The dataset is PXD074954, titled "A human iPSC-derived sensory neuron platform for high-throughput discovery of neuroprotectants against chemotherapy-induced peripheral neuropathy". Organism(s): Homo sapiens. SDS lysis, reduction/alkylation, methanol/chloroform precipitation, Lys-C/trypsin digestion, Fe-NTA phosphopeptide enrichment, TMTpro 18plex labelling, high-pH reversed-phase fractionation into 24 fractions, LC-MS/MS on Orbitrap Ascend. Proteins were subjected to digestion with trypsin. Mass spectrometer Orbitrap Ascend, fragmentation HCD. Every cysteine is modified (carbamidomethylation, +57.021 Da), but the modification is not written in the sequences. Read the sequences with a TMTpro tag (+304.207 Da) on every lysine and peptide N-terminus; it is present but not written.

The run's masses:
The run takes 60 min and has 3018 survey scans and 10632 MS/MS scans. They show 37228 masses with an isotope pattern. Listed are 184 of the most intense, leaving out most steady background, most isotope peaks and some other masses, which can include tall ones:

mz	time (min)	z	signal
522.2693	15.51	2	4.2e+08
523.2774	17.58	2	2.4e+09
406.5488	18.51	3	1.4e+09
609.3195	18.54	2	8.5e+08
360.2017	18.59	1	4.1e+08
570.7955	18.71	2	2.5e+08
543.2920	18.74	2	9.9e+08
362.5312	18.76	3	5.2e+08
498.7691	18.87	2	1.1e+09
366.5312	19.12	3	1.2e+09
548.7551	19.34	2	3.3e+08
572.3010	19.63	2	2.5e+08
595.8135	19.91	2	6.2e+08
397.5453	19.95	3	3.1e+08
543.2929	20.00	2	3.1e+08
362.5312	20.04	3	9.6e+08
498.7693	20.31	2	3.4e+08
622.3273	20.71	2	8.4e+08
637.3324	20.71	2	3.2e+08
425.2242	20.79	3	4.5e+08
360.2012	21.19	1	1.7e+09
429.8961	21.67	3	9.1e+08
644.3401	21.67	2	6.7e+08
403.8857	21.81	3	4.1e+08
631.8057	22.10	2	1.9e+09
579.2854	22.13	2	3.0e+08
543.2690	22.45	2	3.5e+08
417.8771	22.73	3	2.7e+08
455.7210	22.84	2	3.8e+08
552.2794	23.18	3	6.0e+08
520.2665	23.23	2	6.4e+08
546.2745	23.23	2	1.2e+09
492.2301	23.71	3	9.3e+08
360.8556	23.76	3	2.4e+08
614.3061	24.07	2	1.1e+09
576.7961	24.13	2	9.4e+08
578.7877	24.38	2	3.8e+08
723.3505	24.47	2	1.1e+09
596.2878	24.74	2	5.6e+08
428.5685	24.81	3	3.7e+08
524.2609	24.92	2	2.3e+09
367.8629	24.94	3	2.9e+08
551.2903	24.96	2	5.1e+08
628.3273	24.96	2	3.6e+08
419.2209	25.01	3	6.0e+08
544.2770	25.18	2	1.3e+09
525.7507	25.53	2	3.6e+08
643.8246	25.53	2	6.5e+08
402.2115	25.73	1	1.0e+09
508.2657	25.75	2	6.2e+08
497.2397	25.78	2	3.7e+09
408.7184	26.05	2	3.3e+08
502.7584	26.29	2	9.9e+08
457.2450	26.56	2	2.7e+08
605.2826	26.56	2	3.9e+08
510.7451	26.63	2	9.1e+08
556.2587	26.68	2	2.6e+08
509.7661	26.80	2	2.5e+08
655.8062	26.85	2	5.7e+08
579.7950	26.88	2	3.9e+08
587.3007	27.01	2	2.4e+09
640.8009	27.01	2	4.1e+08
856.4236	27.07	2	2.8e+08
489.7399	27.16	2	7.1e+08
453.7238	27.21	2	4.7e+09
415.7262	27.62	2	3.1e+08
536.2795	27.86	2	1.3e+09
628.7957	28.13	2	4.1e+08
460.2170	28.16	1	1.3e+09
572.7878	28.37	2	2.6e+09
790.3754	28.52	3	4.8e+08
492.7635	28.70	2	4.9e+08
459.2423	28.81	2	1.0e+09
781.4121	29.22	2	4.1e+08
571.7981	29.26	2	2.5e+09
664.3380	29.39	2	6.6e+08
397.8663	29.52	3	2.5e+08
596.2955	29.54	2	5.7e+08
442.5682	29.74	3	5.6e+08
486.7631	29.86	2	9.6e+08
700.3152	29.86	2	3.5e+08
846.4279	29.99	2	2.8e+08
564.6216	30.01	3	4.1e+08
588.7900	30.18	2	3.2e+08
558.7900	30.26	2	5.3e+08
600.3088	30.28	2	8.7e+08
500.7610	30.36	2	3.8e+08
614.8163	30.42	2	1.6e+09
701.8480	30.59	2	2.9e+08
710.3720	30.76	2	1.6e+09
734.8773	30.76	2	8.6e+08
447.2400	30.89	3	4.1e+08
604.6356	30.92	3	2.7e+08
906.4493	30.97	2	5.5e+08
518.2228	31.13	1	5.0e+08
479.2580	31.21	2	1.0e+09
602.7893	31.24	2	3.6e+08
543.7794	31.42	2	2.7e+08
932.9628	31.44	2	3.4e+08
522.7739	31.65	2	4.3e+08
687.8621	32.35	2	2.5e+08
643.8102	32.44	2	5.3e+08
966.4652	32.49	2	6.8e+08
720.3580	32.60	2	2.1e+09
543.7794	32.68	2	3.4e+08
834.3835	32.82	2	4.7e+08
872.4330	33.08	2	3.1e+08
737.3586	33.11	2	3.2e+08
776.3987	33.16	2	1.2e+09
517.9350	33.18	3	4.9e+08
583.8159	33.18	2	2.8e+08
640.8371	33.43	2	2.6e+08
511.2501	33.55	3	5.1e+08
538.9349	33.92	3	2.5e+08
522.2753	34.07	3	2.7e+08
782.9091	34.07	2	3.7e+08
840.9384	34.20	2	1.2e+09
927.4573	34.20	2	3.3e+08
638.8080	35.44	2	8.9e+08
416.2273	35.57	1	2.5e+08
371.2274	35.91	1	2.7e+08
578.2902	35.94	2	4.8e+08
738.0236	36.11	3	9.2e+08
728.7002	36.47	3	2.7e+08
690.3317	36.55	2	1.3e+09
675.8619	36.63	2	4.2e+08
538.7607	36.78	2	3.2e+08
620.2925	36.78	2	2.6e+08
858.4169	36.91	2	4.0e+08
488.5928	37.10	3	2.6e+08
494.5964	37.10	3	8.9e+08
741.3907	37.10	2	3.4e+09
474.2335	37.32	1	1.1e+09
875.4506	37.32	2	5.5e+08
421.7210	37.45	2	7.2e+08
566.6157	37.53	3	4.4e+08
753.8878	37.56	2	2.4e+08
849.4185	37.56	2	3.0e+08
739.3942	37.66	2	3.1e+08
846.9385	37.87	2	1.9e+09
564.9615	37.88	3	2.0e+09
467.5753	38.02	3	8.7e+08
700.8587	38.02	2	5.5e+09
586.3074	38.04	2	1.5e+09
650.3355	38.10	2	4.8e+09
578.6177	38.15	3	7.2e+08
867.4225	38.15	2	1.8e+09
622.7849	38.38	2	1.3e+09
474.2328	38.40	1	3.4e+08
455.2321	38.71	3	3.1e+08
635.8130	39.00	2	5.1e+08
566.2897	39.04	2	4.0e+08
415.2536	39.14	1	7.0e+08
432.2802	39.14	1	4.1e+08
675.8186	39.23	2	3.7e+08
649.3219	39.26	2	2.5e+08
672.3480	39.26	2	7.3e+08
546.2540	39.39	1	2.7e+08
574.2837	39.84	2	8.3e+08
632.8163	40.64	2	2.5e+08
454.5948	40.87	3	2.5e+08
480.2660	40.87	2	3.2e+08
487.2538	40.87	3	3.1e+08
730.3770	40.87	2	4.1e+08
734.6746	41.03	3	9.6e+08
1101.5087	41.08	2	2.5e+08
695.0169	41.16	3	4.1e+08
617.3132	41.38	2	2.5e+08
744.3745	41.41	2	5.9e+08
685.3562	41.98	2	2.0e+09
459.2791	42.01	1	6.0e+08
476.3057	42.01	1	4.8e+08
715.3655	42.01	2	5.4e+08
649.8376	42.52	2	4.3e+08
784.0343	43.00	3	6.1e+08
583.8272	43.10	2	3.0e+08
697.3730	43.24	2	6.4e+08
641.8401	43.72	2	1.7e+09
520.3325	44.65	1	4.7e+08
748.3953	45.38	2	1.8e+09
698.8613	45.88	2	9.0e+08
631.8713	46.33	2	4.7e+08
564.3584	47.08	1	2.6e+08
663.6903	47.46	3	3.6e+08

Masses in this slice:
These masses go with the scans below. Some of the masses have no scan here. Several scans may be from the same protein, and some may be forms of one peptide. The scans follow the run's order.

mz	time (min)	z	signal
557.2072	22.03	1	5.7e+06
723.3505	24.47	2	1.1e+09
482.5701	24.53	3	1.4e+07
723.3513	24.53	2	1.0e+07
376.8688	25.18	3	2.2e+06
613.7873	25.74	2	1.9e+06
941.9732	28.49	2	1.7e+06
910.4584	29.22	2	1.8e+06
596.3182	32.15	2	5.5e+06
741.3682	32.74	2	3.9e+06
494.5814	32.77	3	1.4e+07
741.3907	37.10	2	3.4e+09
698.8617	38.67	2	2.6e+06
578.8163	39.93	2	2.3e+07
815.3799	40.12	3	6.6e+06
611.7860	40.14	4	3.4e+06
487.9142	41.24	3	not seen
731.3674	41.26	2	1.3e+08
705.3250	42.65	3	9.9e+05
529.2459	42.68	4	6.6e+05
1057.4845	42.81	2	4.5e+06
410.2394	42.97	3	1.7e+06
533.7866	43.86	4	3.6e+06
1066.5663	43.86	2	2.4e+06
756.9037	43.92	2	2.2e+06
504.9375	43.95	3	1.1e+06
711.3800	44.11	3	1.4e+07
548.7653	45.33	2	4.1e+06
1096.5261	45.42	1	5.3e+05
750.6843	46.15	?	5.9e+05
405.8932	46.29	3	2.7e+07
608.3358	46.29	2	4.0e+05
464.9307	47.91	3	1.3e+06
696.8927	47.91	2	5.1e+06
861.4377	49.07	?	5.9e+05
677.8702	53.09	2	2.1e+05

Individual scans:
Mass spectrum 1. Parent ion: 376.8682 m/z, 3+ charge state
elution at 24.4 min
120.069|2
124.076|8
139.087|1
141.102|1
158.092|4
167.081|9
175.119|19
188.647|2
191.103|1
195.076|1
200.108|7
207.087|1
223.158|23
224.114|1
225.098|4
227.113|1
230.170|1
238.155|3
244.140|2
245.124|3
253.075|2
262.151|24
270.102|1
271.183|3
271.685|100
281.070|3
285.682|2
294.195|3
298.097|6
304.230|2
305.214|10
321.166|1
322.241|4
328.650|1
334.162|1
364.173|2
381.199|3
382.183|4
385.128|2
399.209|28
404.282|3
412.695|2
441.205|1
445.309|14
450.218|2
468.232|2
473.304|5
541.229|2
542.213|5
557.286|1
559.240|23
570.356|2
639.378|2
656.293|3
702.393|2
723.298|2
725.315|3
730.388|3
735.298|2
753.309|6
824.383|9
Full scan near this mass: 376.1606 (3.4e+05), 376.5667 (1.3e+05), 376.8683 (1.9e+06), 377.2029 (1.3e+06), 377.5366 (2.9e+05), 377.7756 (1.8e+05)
Peptide call: VS[Dehydrated]PCHSR (prob. 90%)
Peak annotations: 139.087 -> int(S[Dehydrated]P-CO); 158.092 -> y1-NH3; 167.081 -> int(S[Dehydrated]P); 175.119 -> y1; 191.103 -> y3-H2O 2+; 200.108 -> y3 2+; 207.087 -> int(HS-H2O); 225.098 -> int(HS); 244.140 -> y2-H2O; 245.124 -> y2-NH3; 262.151 -> y2; 270.102 -> int(CH-CO); 298.097 -> int(CH); 305.214 -> tag ion; 328.650 -> y5 2+; 381.199 -> y3-H2O; 382.183 -> y3-NH3; 385.128 -> int(CHS); 399.209 -> y3; 404.282 -> b1; 445.309 -> a2; 473.304 -> b2; 541.229 -> y4-H2O; 542.213 -> y4-NH3; 559.240 -> y4; 570.356 -> b3; 656.293 -> y5; 702.393 -> a4; 725.315 -> y6; 730.388 -> b4

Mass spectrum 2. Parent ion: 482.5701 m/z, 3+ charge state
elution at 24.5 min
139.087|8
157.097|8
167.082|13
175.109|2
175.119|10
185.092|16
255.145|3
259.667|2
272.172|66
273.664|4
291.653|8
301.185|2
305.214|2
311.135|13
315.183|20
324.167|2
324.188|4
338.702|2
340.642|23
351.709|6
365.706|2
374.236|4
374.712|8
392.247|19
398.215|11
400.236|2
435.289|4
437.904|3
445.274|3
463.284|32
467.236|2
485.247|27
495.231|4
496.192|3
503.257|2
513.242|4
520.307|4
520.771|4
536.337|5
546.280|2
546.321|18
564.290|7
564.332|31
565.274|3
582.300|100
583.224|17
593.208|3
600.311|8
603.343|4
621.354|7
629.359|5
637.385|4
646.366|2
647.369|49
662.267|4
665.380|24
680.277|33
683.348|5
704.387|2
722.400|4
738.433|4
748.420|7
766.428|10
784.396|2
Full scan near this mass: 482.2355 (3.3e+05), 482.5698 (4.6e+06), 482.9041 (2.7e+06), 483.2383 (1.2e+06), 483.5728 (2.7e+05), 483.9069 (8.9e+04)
Peptide call: SATTTPSGS[Phospho]PR (prob. 99%)
Peak annotations: 157.097 -> int(PS-CO); 167.082 -> int(PS-H2O); 175.119 -> y1; 185.092 -> int(PS); 255.145 -> y2-NH3; 272.172 -> y2; 291.653 -> y6-H3PO4 2+; 305.214 -> tag ion; 340.642 -> y6 2+; 392.247 -> b1; 398.215 -> y4-H3PO4; 435.289 -> a2; 445.274 -> b2-H2O; 463.284 -> b2; 485.247 -> y5-H3PO4; 496.192 -> y4; 536.337 -> a3; 546.321 -> b3-H2O; 564.332 -> b3; 582.300 -> y6-H3PO4; 583.224 -> y5; 637.385 -> a4; 647.369 -> b4-H2O; 662.267 -> y6-H2O; 665.380 -> b4; 680.277 -> y6; 683.348 -> y7-H3PO4; 738.433 -> a5; 748.420 -> b5-H2O; 766.428 -> b5; 784.396 -> y8-H3PO4

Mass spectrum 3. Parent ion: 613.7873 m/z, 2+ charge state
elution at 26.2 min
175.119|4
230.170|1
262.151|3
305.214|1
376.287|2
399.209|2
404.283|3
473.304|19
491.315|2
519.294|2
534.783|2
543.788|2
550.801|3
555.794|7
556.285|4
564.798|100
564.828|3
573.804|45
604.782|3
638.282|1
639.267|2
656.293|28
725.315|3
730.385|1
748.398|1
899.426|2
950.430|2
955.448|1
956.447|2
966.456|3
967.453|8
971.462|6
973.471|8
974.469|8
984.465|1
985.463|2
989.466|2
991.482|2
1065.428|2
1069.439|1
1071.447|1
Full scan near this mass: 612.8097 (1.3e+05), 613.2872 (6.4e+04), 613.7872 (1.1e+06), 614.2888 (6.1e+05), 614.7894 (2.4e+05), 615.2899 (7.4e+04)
Compared with scan 1, this peptide measures about 97.98 Da heavier. Recurring here: scan 1's b1, y1, y2, y3 and y5.
Peptide call: VS[Phospho]PCHSR (prob. 99%)
Peak annotations: 175.119 -> y1; 262.151 -> y2; 305.214 -> tag ion; 376.287 -> a1; 399.209 -> y3; 404.283 -> b1; 473.304 -> b2-H3PO4; 564.798 -> parent-H3PO4 2+; 604.782 -> parent-H2O 2+; 638.282 -> y5-H2O; 639.267 -> y5-NH3; 656.293 -> y5; 725.315 -> y6-H3PO4; 730.385 -> b4-H3PO4

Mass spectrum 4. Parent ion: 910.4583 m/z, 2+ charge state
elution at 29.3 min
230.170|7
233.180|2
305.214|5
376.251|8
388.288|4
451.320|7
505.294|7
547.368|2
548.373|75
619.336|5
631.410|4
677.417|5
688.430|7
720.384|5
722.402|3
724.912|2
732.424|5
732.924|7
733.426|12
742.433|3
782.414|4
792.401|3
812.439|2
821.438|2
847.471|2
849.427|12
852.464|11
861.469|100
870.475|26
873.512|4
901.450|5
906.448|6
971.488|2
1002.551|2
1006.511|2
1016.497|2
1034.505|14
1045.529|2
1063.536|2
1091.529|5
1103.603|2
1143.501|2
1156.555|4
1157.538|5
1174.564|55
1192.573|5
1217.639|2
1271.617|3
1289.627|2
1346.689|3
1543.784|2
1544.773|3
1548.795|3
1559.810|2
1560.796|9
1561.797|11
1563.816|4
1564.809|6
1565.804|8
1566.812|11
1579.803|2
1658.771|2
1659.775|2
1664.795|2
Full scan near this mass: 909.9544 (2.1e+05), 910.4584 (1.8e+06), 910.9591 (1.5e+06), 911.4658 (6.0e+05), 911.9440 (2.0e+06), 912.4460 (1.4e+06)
Peptide call: AENTEGQGT[Phospho]PK (prob. 99%)
Peak annotations: 305.214 -> tag ion; 376.251 -> b1; 451.320 -> y1; 505.294 -> b2; 548.373 -> y2; 619.336 -> b3; 631.410 -> y3-H3PO4; 688.430 -> y4-H3PO4; 720.384 -> b4; 821.438 -> a5; 849.427 -> b5; 861.469 -> parent-H3PO4 2+; 873.512 -> y6-H3PO4; 901.450 -> parent-H2O 2+; 906.448 -> b6; 971.488 -> y6; 1002.551 -> y7-H3PO4; 1006.511 -> a7; 1016.497 -> b7-H2O; 1034.505 -> b7; 1063.536 -> a8; 1091.529 -> b8; 1103.603 -> y8-H3PO4; 1174.564 -> b9-H3PO4; 1217.639 -> y9-H3PO4; 1271.617 -> b10-H3PO4; 1346.689 -> y10-H3PO4

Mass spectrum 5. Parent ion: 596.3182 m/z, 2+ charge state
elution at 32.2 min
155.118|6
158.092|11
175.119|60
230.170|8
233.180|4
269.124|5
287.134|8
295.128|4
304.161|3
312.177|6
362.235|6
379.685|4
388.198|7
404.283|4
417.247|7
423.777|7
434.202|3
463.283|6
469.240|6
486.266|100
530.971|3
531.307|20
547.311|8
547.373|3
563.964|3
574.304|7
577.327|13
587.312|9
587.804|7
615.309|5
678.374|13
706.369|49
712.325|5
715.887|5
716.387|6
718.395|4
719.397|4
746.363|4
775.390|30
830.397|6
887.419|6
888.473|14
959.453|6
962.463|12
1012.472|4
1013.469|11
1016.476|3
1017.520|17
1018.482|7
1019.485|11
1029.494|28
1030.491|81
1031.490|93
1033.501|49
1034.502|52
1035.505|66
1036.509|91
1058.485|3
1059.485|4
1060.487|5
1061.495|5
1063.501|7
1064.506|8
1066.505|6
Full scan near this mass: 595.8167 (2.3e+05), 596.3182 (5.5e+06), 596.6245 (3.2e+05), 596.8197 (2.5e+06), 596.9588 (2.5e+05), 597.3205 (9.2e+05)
Peptide call: GTNES[Dehydrated]LER (prob. 90%)
Peak annotations: 158.092 -> y1-NH3; 175.119 -> y1; 287.134 -> y2-NH3; 304.161 -> y2; 362.235 -> b1; 417.247 -> y3; 463.283 -> b2; 469.240 -> y4-NH3; 486.266 -> y4; 577.327 -> b3; 587.312 -> parent-H2O 2+; 587.804 -> parent-NH3 2+; 615.309 -> y5; 678.374 -> a4; 706.369 -> b4; 712.325 -> y6-NH3; 775.390 -> b5; 830.397 -> y7; 888.473 -> b6; 1017.520 -> b7

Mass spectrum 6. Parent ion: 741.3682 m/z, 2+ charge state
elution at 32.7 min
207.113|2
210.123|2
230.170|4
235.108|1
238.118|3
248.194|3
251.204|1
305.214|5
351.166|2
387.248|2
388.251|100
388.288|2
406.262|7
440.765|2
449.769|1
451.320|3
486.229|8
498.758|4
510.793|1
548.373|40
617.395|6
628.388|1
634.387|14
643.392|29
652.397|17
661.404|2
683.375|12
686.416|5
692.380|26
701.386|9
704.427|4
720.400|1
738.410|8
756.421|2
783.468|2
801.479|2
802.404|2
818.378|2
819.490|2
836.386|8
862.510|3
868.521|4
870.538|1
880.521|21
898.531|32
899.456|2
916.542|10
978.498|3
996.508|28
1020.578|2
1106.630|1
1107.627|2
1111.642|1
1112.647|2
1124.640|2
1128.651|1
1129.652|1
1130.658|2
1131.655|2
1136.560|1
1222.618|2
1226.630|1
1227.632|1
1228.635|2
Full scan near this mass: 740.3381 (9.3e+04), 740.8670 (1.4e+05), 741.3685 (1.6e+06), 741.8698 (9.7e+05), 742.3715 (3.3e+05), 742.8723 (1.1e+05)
Peptide call: T[Phospho]PPSS[Phospho]PK (prob. 95%)
Peak annotations: 305.214 -> tag ion; 449.769 -> y6-H3PO4 2+; 451.320 -> y1; 486.229 -> b1; 498.758 -> y6 2+; 548.373 -> y2; 617.395 -> y3-H3PO4; 692.380 -> parent-H3PO4 2+; 704.427 -> y4-H3PO4; 801.479 -> y5-H3PO4; 802.404 -> y4; 836.386 -> b5-H3PO4; 898.531 -> y6-H3PO4; 899.456 -> y5; 978.498 -> y6-H2O; 996.508 -> y6

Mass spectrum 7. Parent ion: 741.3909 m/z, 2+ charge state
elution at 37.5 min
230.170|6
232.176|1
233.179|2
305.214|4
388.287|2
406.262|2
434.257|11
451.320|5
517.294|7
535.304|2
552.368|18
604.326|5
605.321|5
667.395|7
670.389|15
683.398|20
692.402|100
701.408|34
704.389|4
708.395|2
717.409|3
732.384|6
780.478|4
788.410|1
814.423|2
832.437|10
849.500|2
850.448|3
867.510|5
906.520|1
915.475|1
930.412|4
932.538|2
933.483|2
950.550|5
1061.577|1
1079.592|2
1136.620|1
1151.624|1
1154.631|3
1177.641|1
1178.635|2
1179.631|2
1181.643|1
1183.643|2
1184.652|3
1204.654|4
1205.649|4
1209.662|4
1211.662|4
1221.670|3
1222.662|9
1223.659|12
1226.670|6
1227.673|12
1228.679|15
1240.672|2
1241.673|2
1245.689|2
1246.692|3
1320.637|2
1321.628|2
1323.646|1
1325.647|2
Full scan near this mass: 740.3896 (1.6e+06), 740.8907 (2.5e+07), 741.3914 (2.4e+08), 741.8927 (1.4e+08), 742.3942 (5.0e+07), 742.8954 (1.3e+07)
Peptide call: ETS[Phospho]LDTK (prob. 70%); else ET[Phospho]SLDTK (prob. 30%)
Positional isomers that this scan does not fully resolve.
Peak annotations under the best match: 305.214 -> tag ion; 406.262 -> a1; 434.257 -> b1; 451.320 -> y1; 517.294 -> b2-H2O; 535.304 -> b2; 552.368 -> y2; 604.326 -> b3-H3PO4; 667.395 -> y3; 692.402 -> parent-H3PO4 2+; 717.409 -> b4-H3PO4; 732.384 -> parent-H2O 2+; 780.478 -> y4; 832.437 -> b5-H3PO4; 849.500 -> y5-H3PO4; 930.412 -> b5; 933.483 -> b6-H3PO4; 950.550 -> y6-H3PO4

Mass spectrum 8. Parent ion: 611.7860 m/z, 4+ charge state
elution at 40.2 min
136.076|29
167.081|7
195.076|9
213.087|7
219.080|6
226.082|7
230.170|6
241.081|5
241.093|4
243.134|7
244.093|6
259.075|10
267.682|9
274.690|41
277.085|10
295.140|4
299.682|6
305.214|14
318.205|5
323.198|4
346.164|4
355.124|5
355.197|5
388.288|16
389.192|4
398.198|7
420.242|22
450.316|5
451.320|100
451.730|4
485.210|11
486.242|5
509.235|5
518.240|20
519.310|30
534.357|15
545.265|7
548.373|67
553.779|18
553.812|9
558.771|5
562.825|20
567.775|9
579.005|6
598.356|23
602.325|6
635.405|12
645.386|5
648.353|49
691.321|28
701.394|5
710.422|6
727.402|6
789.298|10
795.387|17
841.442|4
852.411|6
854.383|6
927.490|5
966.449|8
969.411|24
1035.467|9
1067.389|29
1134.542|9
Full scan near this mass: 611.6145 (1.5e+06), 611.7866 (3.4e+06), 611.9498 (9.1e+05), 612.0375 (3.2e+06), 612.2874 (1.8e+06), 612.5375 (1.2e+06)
Peptide call: DVEM[Oxidation]GNS[Phospho]VIEENEM[Oxidation]K (prob. 99%)
Peak annotations: 267.682 -> y2-CH4SO 2+; 299.682 -> y2 2+; 305.214 -> tag ion; 355.197 -> y3-H2O 2+; 420.242 -> b1; 451.320 -> y1; 519.310 -> b2; 534.357 -> y2-CH4SO; 598.356 -> y2; 648.353 -> b3; 727.402 -> y3; 795.387 -> b4; 841.442 -> y4; 852.411 -> b5; 966.449 -> b6; 1035.467 -> b7-H3PO4; 1134.542 -> b8-H3PO4

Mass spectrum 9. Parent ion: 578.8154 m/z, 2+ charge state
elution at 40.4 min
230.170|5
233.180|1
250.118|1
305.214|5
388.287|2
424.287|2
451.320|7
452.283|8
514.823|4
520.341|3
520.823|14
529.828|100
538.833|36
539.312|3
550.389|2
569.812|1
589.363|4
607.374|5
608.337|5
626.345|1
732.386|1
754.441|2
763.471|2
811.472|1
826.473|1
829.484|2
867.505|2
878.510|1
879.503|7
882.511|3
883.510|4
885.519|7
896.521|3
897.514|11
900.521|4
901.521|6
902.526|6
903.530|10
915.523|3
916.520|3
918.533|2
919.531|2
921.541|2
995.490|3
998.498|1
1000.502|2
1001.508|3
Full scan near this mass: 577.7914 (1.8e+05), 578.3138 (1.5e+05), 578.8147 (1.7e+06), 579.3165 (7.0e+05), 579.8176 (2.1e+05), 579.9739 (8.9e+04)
Peptide call: no peptide assigned

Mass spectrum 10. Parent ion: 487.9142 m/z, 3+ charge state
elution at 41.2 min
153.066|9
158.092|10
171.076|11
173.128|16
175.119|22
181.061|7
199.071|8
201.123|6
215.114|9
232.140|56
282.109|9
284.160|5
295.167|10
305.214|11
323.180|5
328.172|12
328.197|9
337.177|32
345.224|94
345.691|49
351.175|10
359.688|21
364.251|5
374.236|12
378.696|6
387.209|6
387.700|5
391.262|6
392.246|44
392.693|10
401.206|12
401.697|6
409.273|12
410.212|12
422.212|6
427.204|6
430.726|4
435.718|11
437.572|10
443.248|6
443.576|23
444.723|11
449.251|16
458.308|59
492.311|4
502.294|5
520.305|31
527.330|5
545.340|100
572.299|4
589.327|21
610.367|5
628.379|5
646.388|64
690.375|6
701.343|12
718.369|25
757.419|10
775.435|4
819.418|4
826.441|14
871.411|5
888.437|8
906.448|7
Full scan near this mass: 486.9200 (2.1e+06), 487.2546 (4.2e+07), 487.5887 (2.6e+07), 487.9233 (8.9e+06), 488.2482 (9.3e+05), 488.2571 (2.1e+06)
Peptide call: SQS[Phospho]ETSLLGR (prob. 99%)
Peak annotations: 158.092 -> y1-NH3; 173.128 -> int(SL-CO); 175.119 -> y1; 201.123 -> int(SL); 215.114 -> y2-NH3; 232.140 -> y2; 305.214 -> tag ion; 328.197 -> y3-NH3; 345.224 -> y3; 364.251 -> a1; 392.246 -> b1; 458.308 -> y4; 492.311 -> a2; 502.294 -> b2-H2O; 520.305 -> b2; 527.330 -> y5-H2O; 545.340 -> y5; 589.327 -> b3-H3PO4; 628.379 -> y6-H2O; 646.388 -> y6; 718.369 -> b4-H3PO4; 757.419 -> y7-H2O; 775.435 -> y7; 819.418 -> b5-H3PO4; 906.448 -> b6-H3PO4

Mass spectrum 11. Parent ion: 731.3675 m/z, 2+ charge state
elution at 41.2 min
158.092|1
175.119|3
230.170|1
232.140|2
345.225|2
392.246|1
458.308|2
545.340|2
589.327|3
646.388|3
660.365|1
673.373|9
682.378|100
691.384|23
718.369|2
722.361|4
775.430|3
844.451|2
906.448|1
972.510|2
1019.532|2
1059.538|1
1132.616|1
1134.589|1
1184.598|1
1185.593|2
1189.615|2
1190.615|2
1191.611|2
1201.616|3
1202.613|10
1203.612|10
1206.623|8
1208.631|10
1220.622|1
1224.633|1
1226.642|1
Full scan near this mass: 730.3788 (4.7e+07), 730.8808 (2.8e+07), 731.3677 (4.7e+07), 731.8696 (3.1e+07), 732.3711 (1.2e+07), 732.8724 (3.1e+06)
The same neutral mass as scan 10, in a different charge state and at about the same time. Shared peaks include that scan's b1, y1, y2, y3, y4, y5, y6 and y7.
Peptide call: SQS[Phospho]ETSLLGR (prob. 98%)
Peak annotations: 158.092 -> y1-NH3; 175.119 -> y1; 232.140 -> y2; 345.225 -> y3; 392.246 -> b1; 458.308 -> y4; 545.340 -> y5; 589.327 -> b3-H3PO4; 646.388 -> y6; 682.378 -> parent-H3PO4 2+; 718.369 -> b4-H3PO4; 722.361 -> parent-H2O 2+; 775.430 -> y7; 844.451 -> y8-H3PO4; 906.448 -> b6-H3PO4; 972.510 -> y9-H3PO4; 1019.532 -> b7-H3PO4; 1132.616 -> b8-H3PO4

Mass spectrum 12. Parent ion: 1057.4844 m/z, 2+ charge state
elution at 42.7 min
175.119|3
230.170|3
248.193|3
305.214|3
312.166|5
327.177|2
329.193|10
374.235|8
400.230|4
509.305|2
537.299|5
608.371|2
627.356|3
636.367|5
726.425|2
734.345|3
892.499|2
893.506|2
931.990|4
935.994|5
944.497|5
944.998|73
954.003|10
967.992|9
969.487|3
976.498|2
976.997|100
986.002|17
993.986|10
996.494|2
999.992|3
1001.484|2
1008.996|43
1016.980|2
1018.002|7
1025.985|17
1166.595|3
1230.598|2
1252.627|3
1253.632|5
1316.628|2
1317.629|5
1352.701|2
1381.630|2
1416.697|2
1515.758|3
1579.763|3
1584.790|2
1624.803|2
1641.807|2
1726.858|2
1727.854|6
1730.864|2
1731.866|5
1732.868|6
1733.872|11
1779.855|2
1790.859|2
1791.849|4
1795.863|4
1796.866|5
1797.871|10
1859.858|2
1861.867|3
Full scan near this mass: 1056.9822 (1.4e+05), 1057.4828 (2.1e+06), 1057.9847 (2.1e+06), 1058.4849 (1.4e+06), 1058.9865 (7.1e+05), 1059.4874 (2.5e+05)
Peptide call: S[Phospho]YVSSGEM[Oxidation]M[Oxidation]VGGLAPGR (prob. 90%)
Peak annotations: 175.119 -> y1; 305.214 -> tag ion; 312.166 -> y3-NH3; 329.193 -> y3; 400.230 -> y4; 537.299 -> b2-H3PO4; 627.356 -> y7; 636.367 -> b3-H3PO4; 726.425 -> y8; 734.345 -> b3; 996.494 -> b7-H3PO4; 1316.628 -> y14-CH4SO

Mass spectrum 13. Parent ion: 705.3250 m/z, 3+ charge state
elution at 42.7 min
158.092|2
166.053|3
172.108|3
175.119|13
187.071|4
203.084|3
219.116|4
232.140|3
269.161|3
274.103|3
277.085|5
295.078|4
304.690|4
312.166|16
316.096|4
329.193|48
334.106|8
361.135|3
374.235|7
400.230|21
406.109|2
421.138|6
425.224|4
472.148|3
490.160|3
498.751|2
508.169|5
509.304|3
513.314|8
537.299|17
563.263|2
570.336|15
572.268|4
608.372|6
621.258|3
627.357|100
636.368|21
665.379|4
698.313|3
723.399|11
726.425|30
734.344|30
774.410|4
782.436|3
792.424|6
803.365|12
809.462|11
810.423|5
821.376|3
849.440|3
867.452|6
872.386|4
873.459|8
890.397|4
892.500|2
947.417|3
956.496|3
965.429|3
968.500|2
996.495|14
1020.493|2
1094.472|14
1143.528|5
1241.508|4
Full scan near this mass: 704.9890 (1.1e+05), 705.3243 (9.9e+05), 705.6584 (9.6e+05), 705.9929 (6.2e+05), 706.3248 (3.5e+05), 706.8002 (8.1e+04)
The same neutral mass as scan 12, at another charge and at about the same time. The peaks in common include that scan's b3, y1, y3, y4, y7 and y8.
Peptide call: S[Phospho]YVSSGEM[Oxidation]M[Oxidation]VGGLAPGR (prob. 99%)
Peak annotations: 158.092 -> y1-NH3; 175.119 -> y1; 187.071 -> int(GE); 232.140 -> y2; 274.103 -> int(SGE); 277.085 -> int(EM[Oxidation]); 295.078 -> int(M[Oxidation]M[Oxidation]); 312.166 -> y3-NH3; 316.096 -> int(GEM[Oxidation]-H2O); 329.193 -> y3; 334.106 -> int(GEM[Oxidation]); 361.135 -> int(SSGE); 400.230 -> y4; 421.138 -> int(SGEM[Oxidation]); 513.314 -> y5; 537.299 -> b2-H3PO4; 570.336 -> y6; 627.357 -> y7; 636.368 -> b3-H3PO4; 723.399 -> b4-H3PO4; 726.425 -> y8; 734.344 -> b3; 803.365 -> b4-H2O; 809.462 -> y9-CH4SO; 821.376 -> b4; 867.452 -> b6-H3PO4; 873.459 -> y9; 890.397 -> b5-H2O; 947.417 -> b6-H2O; 956.496 -> y10-CH4SO; 965.429 -> b6; 996.495 -> b7-H3PO4; 1020.493 -> y10; 1094.472 -> b7; 1143.528 -> b8-H3PO4; 1241.508 -> b8

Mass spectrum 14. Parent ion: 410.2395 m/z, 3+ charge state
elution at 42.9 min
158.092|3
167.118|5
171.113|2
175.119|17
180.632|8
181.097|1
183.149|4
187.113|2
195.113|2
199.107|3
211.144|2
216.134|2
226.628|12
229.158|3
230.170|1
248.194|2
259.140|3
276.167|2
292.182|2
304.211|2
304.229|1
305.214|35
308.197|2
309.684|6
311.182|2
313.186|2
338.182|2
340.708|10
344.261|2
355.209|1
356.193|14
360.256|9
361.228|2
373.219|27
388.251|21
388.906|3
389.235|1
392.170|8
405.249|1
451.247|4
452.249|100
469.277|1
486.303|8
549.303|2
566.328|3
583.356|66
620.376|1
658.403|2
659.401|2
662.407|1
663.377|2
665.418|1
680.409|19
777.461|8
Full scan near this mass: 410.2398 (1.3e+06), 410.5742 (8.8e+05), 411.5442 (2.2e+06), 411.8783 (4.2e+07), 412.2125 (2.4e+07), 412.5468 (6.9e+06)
Peptide call: M[Oxidation]PPPLPTR (prob. 99%)
Peak annotations: 158.092 -> y1-NH3; 167.118 -> int(PP-CO); 171.113 -> int(PT-CO); 175.119 -> y1; 181.097 -> int(PT-H2O); 183.149 -> int(PL-CO); 187.113 -> y3 2+; 195.113 -> int(PP); 199.107 -> int(PT); 211.144 -> int(PL); 259.140 -> y2-NH3; 276.167 -> y2; 292.182 -> y5 2+; 305.214 -> tag ion; 308.197 -> int(PPL); 340.708 -> y6 2+; 355.209 -> y3-H2O; 356.193 -> y3-NH3; 373.219 -> y3; 388.906 -> parent-CH4SO 3+; 389.235 -> y7 2+; 405.249 -> int(PPPL); 452.249 -> b1; 469.277 -> y4-NH3; 486.303 -> y4; 549.303 -> b2; 566.328 -> y5-NH3; 583.356 -> y5; 663.377 -> y6-NH3; 680.409 -> y6; 777.461 -> y7

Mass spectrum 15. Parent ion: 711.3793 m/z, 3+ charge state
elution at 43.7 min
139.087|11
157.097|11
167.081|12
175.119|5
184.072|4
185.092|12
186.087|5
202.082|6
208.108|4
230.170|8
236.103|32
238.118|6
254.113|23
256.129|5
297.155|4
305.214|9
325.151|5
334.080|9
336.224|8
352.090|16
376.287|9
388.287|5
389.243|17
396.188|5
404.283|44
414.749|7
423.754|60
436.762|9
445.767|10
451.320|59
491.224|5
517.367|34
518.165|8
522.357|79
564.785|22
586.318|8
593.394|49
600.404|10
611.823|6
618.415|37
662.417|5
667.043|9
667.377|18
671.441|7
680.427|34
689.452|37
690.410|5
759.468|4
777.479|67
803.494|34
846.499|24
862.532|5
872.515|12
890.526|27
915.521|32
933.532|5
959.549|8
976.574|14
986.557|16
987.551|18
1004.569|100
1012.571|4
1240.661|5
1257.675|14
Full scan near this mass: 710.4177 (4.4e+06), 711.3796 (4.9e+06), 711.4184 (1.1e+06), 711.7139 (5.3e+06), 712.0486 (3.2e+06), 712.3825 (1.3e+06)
Peptide call: VLTANSNPSS[Phospho]PSAAK (prob. 90%); else VLTANSNPS[Phospho]SPSAAK (prob. 5%)
Positional isomers that this scan does not fully resolve.
Peak annotations under the best match: 157.097 -> int(PS-CO); 167.081 -> int(PS-H2O); 184.072 -> int(NS-H2O); 185.092 -> int(PS); 186.087 -> int(AN); 202.082 -> int(NS); 238.118 -> int(PSA-H2O); 256.129 -> int(PSA); 305.214 -> tag ion; 334.080 -> int(PSS[Phospho]-H2O); 352.090 -> int(PSS[Phospho]); 376.287 -> a1; 389.243 -> y5 2+; 404.283 -> b1; 423.754 -> y6-H3PO4 2+; 451.320 -> y1; 517.367 -> b2; 522.357 -> y2; 564.785 -> y8 2+; 593.394 -> y3; 600.404 -> b3-H2O; 618.415 -> b3; 662.417 -> y4-H2O; 671.441 -> b4-H2O; 680.427 -> y4; 689.452 -> b4; 759.468 -> y5-H2O; 777.479 -> y5; 803.494 -> b5; 846.499 -> y6-H3PO4; 862.532 -> a6; 872.515 -> b6-H2O; 890.526 -> b6; 933.532 -> y7-H3PO4; 976.574 -> a7; 986.557 -> b7-H2O; 987.551 -> b7-NH3; 1004.569 -> b7; 1257.675 -> b10-H3PO4

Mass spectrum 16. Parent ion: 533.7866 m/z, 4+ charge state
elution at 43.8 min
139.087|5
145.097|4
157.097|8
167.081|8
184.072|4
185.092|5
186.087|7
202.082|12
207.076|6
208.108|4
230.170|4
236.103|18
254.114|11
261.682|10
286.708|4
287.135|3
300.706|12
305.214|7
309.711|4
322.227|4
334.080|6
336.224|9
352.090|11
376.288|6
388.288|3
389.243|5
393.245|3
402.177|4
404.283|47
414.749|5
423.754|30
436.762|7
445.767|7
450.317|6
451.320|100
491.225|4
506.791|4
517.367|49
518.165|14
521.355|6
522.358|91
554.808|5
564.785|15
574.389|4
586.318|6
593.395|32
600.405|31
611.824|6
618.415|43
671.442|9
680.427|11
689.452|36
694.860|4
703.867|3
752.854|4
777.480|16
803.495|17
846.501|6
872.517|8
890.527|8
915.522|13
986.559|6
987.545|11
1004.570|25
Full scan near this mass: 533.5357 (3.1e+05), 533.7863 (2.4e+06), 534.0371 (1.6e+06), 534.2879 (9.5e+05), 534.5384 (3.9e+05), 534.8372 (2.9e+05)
The same neutral mass as scan 15, in a different charge state and at about the same time. The peaks in common include that scan's b7, y1, y2, y3, y4, y5, y5 2+ and y8 2+.
Peptide call: VLTANSNPSS[Phospho]PSAAK (prob. 98%)
Peak annotations: 157.097 -> int(PS-CO); 167.081 -> int(PS-H2O); 184.072 -> int(NS-H2O); 185.092 -> int(PS); 186.087 -> int(AN); 202.082 -> int(NS); 261.682 -> y2 2+; 287.135 -> int(TAN); 305.214 -> tag ion; 334.080 -> int(PSS[Phospho]-H2O); 352.090 -> int(PSS[Phospho]); 376.288 -> a1; 389.243 -> y5 2+; 404.283 -> b1; 423.754 -> y6-H3PO4 2+; 451.320 -> y1; 517.367 -> b2; 522.358 -> y2; 564.785 -> y8 2+; 593.395 -> y3; 600.405 -> b3-H2O; 618.415 -> b3; 671.442 -> b4-H2O; 680.427 -> y4; 689.452 -> b4; 777.480 -> y5; 803.495 -> b5; 846.501 -> y6-H3PO4; 872.517 -> b6-H2O; 890.527 -> b6; 986.559 -> b7-H2O; 987.545 -> b7-NH3; 1004.570 -> b7

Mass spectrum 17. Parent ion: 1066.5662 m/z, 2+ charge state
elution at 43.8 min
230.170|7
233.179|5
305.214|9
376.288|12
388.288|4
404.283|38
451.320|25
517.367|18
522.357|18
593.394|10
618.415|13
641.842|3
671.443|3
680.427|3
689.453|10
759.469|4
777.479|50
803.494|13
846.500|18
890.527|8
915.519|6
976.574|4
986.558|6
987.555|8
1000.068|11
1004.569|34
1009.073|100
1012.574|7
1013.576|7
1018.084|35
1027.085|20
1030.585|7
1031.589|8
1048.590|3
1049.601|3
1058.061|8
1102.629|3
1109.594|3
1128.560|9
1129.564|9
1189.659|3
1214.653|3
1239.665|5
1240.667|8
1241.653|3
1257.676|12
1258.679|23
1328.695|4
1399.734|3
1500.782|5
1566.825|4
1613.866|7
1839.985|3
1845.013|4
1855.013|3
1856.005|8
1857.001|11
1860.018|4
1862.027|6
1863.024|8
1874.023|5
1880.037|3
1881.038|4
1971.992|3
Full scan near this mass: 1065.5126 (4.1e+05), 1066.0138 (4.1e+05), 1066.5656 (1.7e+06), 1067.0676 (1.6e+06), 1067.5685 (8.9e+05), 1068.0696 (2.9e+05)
The same neutral mass as scan 16, at another charge and at about the same time. Recurring here: scan 16's b5, b6, b7, y1, y2, y3, y4 and y5.
Peptide call: VLTANSNPSS[Phospho]PSAAK (prob. 95%)
Peak annotations: 305.214 -> tag ion; 376.288 -> a1; 404.283 -> b1; 451.320 -> y1; 517.367 -> b2; 522.357 -> y2; 593.394 -> y3; 618.415 -> b3; 671.443 -> b4-H2O; 680.427 -> y4; 689.453 -> b4; 759.469 -> y5-H2O; 777.479 -> y5; 803.494 -> b5; 846.500 -> y6-H3PO4; 890.527 -> b6; 976.574 -> a7; 986.558 -> b7-H2O; 1004.569 -> b7; 1030.585 -> y8-H3PO4; 1031.589 -> y8-H3PO4 isotope; 1058.061 -> parent-NH3 2+; 1128.560 -> y8; 1129.564 -> y8 isotope; 1257.676 -> b10-H3PO4

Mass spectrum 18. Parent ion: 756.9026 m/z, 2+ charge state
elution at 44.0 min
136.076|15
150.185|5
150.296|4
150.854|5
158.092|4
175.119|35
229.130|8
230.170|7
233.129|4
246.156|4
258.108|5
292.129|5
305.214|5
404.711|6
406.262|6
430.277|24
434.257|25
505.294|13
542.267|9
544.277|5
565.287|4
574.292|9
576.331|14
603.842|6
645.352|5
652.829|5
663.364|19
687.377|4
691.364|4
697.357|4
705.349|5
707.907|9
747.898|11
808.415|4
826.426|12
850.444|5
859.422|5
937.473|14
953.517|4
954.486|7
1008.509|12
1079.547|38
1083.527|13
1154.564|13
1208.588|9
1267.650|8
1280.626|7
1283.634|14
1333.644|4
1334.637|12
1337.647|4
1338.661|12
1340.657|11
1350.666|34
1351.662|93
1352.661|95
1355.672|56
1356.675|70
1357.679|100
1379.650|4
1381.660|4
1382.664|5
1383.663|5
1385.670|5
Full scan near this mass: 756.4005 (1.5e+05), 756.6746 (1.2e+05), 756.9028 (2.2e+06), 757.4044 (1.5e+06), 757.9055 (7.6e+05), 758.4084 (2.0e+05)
Peptide call: EAASYQEALAR (prob. 99%)
Peak annotations: 136.076 -> imm Y; 158.092 -> y1-NH3; 175.119 -> y1; 229.130 -> y2-NH3; 246.156 -> y2; 305.214 -> tag ion; 406.262 -> a1; 430.277 -> y4; 434.257 -> b1; 505.294 -> b2; 576.331 -> b3; 645.352 -> b4-H2O; 663.364 -> b4; 687.377 -> y6; 747.898 -> parent-H2O 2+; 808.415 -> b5-H2O; 826.426 -> b5; 850.444 -> y7; 937.473 -> y8; 954.486 -> b6; 1008.509 -> y9; 1079.547 -> y10; 1083.527 -> b7; 1154.564 -> b8; 1267.650 -> b9

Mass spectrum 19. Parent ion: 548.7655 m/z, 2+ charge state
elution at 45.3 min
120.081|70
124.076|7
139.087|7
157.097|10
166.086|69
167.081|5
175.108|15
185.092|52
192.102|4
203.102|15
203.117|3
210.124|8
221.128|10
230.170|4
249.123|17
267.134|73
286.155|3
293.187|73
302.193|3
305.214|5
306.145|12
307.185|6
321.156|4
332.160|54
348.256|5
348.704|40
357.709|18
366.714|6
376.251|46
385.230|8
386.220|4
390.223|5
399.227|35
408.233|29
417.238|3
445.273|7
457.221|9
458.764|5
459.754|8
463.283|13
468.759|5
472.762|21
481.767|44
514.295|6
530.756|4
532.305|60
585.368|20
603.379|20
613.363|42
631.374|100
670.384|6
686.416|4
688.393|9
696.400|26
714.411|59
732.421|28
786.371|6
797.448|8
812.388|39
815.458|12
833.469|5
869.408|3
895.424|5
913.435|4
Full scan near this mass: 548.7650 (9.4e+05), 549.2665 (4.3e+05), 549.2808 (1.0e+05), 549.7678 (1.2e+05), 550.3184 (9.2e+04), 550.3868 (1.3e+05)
Peptide call: ASS[Phospho]VTTF (prob. 99%)
Peak annotations: 120.081 -> imm F; 166.086 -> y1; 175.108 -> int(TT-CO); 185.092 -> int(TT-H2O); 203.102 -> int(TT); 249.123 -> y2-H2O; 267.134 -> y2; 305.214 -> tag ion; 348.256 -> a1; 376.251 -> b1; 445.273 -> b2-H2O; 463.283 -> b2; 532.305 -> b3-H3PO4; 631.374 -> b4-H3PO4; 732.421 -> b5-H3PO4; 812.388 -> b5-H2O; 833.469 -> b6-H3PO4; 913.435 -> b6-H2O

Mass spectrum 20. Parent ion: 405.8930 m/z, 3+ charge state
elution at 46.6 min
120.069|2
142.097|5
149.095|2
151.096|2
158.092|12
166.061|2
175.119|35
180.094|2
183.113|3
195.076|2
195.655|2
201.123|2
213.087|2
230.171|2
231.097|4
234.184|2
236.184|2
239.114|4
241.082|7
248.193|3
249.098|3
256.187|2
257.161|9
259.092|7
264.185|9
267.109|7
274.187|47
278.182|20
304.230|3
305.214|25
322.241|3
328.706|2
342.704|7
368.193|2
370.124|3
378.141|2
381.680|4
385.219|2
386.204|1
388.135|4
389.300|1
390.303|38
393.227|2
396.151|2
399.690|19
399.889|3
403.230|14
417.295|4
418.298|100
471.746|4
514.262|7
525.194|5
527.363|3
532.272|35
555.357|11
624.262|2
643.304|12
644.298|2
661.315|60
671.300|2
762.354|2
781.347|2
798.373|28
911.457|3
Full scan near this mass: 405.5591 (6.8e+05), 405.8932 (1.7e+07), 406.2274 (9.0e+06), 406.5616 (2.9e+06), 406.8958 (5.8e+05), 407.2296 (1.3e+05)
Peptide call: IHEEEVR (prob. 99%)
Peak annotations: 158.092 -> y1-NH3; 175.119 -> y1; 231.097 -> int(EE-CO); 239.114 -> int(HE-CO); 241.082 -> int(EE-H2O); 249.098 -> int(HE-H2O); 257.161 -> y2-NH3; 259.092 -> int(EE); 267.109 -> int(HE); 274.187 -> y2; 278.182 -> b2 2+; 305.214 -> tag ion; 342.704 -> b3 2+; 370.124 -> int(EEE-H2O); 378.141 -> int(HEE-H2O); 385.219 -> y3-H2O; 386.204 -> y3-NH3; 388.135 -> int(EEE); 390.303 -> a1; 396.151 -> int(HEE); 399.690 -> y6 2+; 399.889 -> parent-H2O 3+; 403.230 -> y3; 418.298 -> b1; 471.746 -> b5 2+; 514.262 -> y4-H2O; 525.194 -> int(HEEE); 527.363 -> a2; 532.272 -> y4; 555.357 -> b2; 643.304 -> y5-H2O; 661.315 -> y5; 781.347 -> y6-NH3; 798.373 -> y6

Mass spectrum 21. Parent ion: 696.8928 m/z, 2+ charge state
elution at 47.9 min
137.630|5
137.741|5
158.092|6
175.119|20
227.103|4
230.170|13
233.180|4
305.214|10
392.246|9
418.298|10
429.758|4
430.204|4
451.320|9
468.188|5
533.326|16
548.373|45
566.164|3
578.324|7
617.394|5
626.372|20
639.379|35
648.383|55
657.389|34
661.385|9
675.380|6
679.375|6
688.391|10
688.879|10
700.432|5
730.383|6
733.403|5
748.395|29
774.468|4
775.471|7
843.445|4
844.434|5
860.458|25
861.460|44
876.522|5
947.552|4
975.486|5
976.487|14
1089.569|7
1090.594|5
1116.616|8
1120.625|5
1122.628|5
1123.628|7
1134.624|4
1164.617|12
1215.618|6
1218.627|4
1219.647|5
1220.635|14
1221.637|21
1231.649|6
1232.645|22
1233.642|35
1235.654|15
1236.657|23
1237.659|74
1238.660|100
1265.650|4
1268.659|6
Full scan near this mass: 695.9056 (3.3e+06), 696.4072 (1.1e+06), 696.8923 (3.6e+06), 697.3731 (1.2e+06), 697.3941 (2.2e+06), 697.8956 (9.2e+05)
Peptide call: LDQLTANSAR (prob. 90%)
Peak annotations: 158.092 -> y1-NH3; 175.119 -> y1; 305.214 -> tag ion; 418.298 -> b1; 430.204 -> y4-NH3; 533.326 -> b2; 661.385 -> b3; 774.468 -> b4; 860.458 -> y8; 975.486 -> y9

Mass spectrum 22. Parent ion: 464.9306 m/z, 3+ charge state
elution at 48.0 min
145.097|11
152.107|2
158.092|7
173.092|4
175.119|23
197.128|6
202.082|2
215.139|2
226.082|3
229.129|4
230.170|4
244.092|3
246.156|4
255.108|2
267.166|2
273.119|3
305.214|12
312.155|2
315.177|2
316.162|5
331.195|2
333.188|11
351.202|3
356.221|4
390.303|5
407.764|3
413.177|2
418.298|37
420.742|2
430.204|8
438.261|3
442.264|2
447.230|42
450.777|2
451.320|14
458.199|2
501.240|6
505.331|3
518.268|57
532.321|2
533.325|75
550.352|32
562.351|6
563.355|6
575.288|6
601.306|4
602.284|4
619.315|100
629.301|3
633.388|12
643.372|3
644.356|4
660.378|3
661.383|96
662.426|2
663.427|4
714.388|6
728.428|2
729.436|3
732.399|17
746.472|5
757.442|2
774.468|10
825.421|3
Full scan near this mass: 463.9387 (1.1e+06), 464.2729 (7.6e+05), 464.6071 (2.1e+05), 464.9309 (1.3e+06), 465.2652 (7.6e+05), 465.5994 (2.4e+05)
The same neutral mass as scan 21, at another charge and at about the same time. Recurring here: that scan's b1, b2, b3, b4 and y1.
Peptide call: LDQLTANSAR (prob. 99%)
Peak annotations: 145.097 -> int(TA-CO); 158.092 -> y1-NH3; 173.092 -> int(TA); 175.119 -> y1; 197.128 -> int(LT-H2O); 202.082 -> int(NS); 215.139 -> int(LT); 229.129 -> y2-NH3; 244.092 -> int(DQ); 246.156 -> y2; 255.108 -> int(ANS-H2O); 273.119 -> int(ANS); 305.214 -> tag ion; 315.177 -> y3-H2O; 316.162 -> y3-NH3; 333.188 -> y3; 390.303 -> a1; 418.298 -> b1; 430.204 -> y4-NH3; 447.230 -> y4; 501.240 -> y5-NH3; 505.331 -> a2; 518.268 -> y5; 533.325 -> b2; 601.306 -> y6-H2O; 602.284 -> y6-NH3; 619.315 -> y6; 633.388 -> a3; 643.372 -> b3-H2O; 644.356 -> b3-NH3; 661.383 -> b3; 714.388 -> y7-H2O; 732.399 -> y7; 746.472 -> a4; 757.442 -> b4-NH3; 774.468 -> b4

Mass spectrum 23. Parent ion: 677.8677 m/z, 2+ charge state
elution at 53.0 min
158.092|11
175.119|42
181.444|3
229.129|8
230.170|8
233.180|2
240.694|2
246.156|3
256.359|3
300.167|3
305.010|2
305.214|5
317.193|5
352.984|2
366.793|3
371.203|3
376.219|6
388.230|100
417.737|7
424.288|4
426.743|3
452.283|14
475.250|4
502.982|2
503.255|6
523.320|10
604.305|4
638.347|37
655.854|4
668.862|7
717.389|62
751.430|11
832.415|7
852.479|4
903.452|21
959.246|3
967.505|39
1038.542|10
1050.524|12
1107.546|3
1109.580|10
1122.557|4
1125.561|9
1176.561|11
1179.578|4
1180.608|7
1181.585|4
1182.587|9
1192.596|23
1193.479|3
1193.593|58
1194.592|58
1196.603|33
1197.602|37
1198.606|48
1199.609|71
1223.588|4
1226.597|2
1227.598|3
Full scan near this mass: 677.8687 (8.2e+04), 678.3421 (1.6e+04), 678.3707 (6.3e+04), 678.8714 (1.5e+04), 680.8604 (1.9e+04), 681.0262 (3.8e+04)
Peptide call: FADLTDAAAR (prob. 99%)
Peak annotations: 158.092 -> y1-NH3; 175.119 -> y1; 229.129 -> y2-NH3; 246.156 -> y2; 300.167 -> y3-NH3; 305.214 -> tag ion; 317.193 -> y3; 371.203 -> y4-NH3; 388.230 -> y4; 424.288 -> a1; 452.283 -> b1; 503.255 -> y5; 523.320 -> b2; 604.305 -> y6; 638.347 -> b3; 668.862 -> parent-H2O 2+; 717.389 -> y7; 751.430 -> b4; 832.415 -> y8; 852.479 -> b5; 903.452 -> y9; 967.505 -> b6; 1038.542 -> b7; 1109.580 -> b8; 1180.608 -> b9

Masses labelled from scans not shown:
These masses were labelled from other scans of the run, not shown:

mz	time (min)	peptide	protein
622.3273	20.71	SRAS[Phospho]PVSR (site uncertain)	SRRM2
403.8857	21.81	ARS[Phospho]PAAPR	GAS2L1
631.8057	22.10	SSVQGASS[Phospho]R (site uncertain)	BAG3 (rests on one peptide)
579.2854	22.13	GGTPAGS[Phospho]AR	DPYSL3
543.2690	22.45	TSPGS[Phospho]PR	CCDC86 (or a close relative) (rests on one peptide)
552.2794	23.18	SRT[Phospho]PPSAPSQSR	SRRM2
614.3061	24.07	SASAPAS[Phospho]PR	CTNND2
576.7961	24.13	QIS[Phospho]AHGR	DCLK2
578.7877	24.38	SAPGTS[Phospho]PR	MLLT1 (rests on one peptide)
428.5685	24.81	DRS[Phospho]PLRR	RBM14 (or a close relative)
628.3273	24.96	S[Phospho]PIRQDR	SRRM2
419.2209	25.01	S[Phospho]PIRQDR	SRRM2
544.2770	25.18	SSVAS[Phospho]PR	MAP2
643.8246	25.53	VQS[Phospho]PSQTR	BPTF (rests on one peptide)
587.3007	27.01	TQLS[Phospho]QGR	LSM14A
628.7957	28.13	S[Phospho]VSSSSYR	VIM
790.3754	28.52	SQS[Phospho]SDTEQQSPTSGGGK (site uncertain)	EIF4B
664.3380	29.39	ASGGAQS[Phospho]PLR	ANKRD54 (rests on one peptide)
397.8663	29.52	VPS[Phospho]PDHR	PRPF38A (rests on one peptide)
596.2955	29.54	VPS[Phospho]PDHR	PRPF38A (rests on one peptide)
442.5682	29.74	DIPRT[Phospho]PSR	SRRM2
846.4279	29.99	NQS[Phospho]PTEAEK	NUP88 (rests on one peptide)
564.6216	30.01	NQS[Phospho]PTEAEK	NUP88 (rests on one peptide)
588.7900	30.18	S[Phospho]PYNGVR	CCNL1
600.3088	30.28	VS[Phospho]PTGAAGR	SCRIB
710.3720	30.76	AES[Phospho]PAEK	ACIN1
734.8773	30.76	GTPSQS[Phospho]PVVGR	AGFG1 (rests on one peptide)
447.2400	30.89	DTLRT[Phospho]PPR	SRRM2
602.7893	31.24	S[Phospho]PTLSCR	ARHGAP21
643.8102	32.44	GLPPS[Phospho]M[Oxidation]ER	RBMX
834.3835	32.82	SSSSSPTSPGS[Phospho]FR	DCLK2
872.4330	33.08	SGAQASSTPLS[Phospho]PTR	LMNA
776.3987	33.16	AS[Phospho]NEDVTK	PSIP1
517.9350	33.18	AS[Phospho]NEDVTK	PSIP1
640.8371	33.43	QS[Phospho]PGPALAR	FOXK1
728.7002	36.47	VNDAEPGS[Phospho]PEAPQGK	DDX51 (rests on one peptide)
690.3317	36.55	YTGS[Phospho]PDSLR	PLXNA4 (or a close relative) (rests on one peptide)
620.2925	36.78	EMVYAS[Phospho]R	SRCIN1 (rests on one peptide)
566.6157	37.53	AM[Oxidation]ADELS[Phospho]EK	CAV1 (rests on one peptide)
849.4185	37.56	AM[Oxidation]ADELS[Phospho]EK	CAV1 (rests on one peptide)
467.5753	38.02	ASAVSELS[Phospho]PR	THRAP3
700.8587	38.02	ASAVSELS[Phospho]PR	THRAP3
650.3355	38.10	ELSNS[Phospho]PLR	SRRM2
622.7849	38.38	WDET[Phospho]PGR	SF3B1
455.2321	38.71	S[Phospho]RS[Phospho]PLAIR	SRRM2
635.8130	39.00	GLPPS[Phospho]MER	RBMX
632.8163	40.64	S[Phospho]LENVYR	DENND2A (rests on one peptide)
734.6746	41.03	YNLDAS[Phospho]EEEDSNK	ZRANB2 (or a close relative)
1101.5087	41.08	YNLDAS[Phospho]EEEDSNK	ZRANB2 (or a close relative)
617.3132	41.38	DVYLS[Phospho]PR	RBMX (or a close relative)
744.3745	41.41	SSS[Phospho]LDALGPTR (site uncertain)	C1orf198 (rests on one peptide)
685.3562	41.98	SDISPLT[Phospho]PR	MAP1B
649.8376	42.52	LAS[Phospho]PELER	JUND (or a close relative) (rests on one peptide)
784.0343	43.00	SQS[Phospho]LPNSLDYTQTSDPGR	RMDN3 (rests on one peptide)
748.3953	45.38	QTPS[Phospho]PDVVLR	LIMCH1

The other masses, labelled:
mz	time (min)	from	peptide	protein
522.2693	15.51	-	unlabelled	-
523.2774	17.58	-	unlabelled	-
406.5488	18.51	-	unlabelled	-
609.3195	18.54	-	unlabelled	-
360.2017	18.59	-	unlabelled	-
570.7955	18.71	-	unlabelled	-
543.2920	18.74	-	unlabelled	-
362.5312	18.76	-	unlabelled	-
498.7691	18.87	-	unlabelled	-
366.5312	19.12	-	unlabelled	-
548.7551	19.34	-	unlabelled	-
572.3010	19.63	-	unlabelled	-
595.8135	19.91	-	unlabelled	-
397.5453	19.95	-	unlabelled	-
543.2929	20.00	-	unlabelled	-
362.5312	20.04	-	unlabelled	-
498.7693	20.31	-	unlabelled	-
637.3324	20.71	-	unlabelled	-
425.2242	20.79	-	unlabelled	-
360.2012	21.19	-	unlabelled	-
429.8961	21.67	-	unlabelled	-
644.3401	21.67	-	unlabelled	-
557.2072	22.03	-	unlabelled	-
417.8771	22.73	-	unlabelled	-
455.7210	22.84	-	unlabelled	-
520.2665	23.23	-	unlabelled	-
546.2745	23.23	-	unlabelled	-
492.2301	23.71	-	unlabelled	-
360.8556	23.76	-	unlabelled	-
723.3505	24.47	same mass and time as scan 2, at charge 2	SATTTPSGS[Phospho]PR	AAK1
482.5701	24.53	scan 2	SATTTPSGS[Phospho]PR	AAK1
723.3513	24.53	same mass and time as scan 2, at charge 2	SATTTPSGS[Phospho]PR	AAK1
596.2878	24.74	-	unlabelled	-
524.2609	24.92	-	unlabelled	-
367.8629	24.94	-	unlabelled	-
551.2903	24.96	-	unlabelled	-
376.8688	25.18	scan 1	VS[Dehydrated]PCHSR	KAZN
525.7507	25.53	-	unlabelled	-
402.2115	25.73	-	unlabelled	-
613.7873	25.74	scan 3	VS[Phospho]PCHSR	KAZN
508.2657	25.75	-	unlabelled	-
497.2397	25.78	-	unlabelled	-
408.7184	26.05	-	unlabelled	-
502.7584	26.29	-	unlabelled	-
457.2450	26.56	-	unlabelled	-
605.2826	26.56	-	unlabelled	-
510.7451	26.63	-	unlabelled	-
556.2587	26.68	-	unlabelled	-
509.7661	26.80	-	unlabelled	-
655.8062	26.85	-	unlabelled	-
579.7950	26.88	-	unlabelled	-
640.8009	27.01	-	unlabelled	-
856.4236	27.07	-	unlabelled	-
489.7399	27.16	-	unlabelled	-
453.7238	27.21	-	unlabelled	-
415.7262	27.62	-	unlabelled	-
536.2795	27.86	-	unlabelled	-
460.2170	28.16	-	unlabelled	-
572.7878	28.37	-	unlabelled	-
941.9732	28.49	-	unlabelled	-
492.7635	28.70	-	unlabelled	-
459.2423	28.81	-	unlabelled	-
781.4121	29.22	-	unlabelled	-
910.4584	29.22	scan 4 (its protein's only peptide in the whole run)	AENTEGQGT[Phospho]PK	DNAJC17 (rests on one peptide)
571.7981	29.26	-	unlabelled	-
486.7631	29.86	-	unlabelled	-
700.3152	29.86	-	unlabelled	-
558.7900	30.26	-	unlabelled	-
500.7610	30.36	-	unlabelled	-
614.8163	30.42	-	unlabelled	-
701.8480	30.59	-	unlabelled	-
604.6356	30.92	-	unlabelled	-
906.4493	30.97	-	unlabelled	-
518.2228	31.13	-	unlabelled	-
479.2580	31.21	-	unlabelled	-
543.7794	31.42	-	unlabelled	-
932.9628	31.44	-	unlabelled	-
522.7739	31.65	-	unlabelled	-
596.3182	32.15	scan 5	GTNES[Dehydrated]LER	GFAP (or a close relative)
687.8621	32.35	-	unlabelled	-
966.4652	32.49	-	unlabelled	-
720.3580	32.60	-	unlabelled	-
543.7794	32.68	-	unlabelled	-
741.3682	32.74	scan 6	T[Phospho]PPSS[Phospho]PK	AAK1 (or a close relative)
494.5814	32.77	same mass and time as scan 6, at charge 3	T[Phospho]PPSS[Phospho]PK	AAK1 (or a close relative)
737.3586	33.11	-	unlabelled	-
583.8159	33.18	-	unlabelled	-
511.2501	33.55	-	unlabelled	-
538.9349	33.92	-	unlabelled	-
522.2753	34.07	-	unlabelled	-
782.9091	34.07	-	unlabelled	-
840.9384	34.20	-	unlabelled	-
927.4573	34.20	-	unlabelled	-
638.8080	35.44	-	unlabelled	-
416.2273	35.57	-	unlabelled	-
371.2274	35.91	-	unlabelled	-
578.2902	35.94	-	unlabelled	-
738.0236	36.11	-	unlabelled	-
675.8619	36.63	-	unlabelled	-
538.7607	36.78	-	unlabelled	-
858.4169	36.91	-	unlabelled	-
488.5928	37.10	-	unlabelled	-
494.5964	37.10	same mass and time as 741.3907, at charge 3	ETS[Phospho]LDTK (site uncertain)	GFAP
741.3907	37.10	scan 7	ETS[Phospho]LDTK (site uncertain)	GFAP
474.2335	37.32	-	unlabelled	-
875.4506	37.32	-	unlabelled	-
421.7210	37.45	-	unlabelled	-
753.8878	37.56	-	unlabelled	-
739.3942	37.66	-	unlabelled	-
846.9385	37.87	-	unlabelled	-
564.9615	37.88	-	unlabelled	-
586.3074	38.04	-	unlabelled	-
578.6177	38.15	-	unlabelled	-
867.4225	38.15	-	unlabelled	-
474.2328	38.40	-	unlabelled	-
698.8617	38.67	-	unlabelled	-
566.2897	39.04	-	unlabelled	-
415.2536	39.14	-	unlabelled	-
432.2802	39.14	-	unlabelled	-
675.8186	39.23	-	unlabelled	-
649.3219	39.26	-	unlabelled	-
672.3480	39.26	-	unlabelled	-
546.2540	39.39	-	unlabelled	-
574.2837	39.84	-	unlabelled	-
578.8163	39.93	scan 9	unlabelled	-
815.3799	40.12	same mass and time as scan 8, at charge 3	DVEM[Oxidation]GNS[Phospho]VIEENEM[Oxidation]K	SLC1A3
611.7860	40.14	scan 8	DVEM[Oxidation]GNS[Phospho]VIEENEM[Oxidation]K	SLC1A3
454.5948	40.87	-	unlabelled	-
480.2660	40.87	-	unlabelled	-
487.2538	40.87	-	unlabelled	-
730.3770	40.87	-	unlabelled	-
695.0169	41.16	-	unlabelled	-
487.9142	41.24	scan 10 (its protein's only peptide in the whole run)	SQS[Phospho]ETSLLGR	DACT3 (rests on one peptide)
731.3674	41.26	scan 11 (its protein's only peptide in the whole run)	SQS[Phospho]ETSLLGR	DACT3 (rests on one peptide)
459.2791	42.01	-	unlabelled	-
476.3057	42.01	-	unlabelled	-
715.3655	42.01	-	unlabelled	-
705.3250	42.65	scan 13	S[Phospho]YVSSGEM[Oxidation]M[Oxidation]VGGLAPGR	GFAP
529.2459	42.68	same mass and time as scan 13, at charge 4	S[Phospho]YVSSGEM[Oxidation]M[Oxidation]VGGLAPGR	GFAP
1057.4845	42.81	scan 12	S[Phospho]YVSSGEM[Oxidation]M[Oxidation]VGGLAPGR	GFAP
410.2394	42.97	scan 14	M[Oxidation]PPPLPTR	GFAP
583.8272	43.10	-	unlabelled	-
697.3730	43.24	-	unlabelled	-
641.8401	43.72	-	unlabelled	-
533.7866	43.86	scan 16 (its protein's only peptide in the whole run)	VLTANSNPSS[Phospho]PSAAK	MRGBP (rests on one peptide)
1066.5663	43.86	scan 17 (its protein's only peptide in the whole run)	VLTANSNPSS[Phospho]PSAAK	MRGBP (rests on one peptide)
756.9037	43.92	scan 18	EAASYQEALAR	GFAP
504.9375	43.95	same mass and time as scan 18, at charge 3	EAASYQEALAR	GFAP
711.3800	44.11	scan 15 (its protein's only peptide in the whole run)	VLTANSNPSS[Phospho]PSAAK (site uncertain)	MRGBP (rests on one peptide)
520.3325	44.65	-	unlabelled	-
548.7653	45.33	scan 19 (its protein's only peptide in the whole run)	ASS[Phospho]VTTF	CRIP2 (or a close relative) (rests on one peptide)
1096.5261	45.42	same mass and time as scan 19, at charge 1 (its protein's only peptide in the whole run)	ASS[Phospho]VTTF	CRIP2 (or a close relative) (rests on one peptide)
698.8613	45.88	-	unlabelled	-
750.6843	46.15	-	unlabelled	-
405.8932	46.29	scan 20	IHEEEVR	GFAP
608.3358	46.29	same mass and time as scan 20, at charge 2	IHEEEVR	GFAP
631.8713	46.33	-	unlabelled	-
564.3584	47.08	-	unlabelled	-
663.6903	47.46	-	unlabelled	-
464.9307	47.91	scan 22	LDQLTANSAR	GFAP
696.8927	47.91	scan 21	LDQLTANSAR	GFAP
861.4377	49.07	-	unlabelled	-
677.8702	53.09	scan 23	FADLTDAAAR	GFAP

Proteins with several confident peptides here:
- Scans 2 and 6: 2 peptides of AP2-associated protein kinase 1 (AAK1, Q2M2I8). These scans cover residues 620-626 and 670-680 of its 961 residues. 1 of the peptides could also come from a close relative.
- Scans 5, 7, 12, 13, 14, 18, 20, 21, 22 and 23: 8 peptides of Glial fibrillary acidic protein (GFAP, P14136). These scans cover residues 13-29, 42-49, 127-136, 203-209, 261-270, 301-308, 320-330 and 391-397 of its 432 residues. 1 of the peptides could also come from a close relative.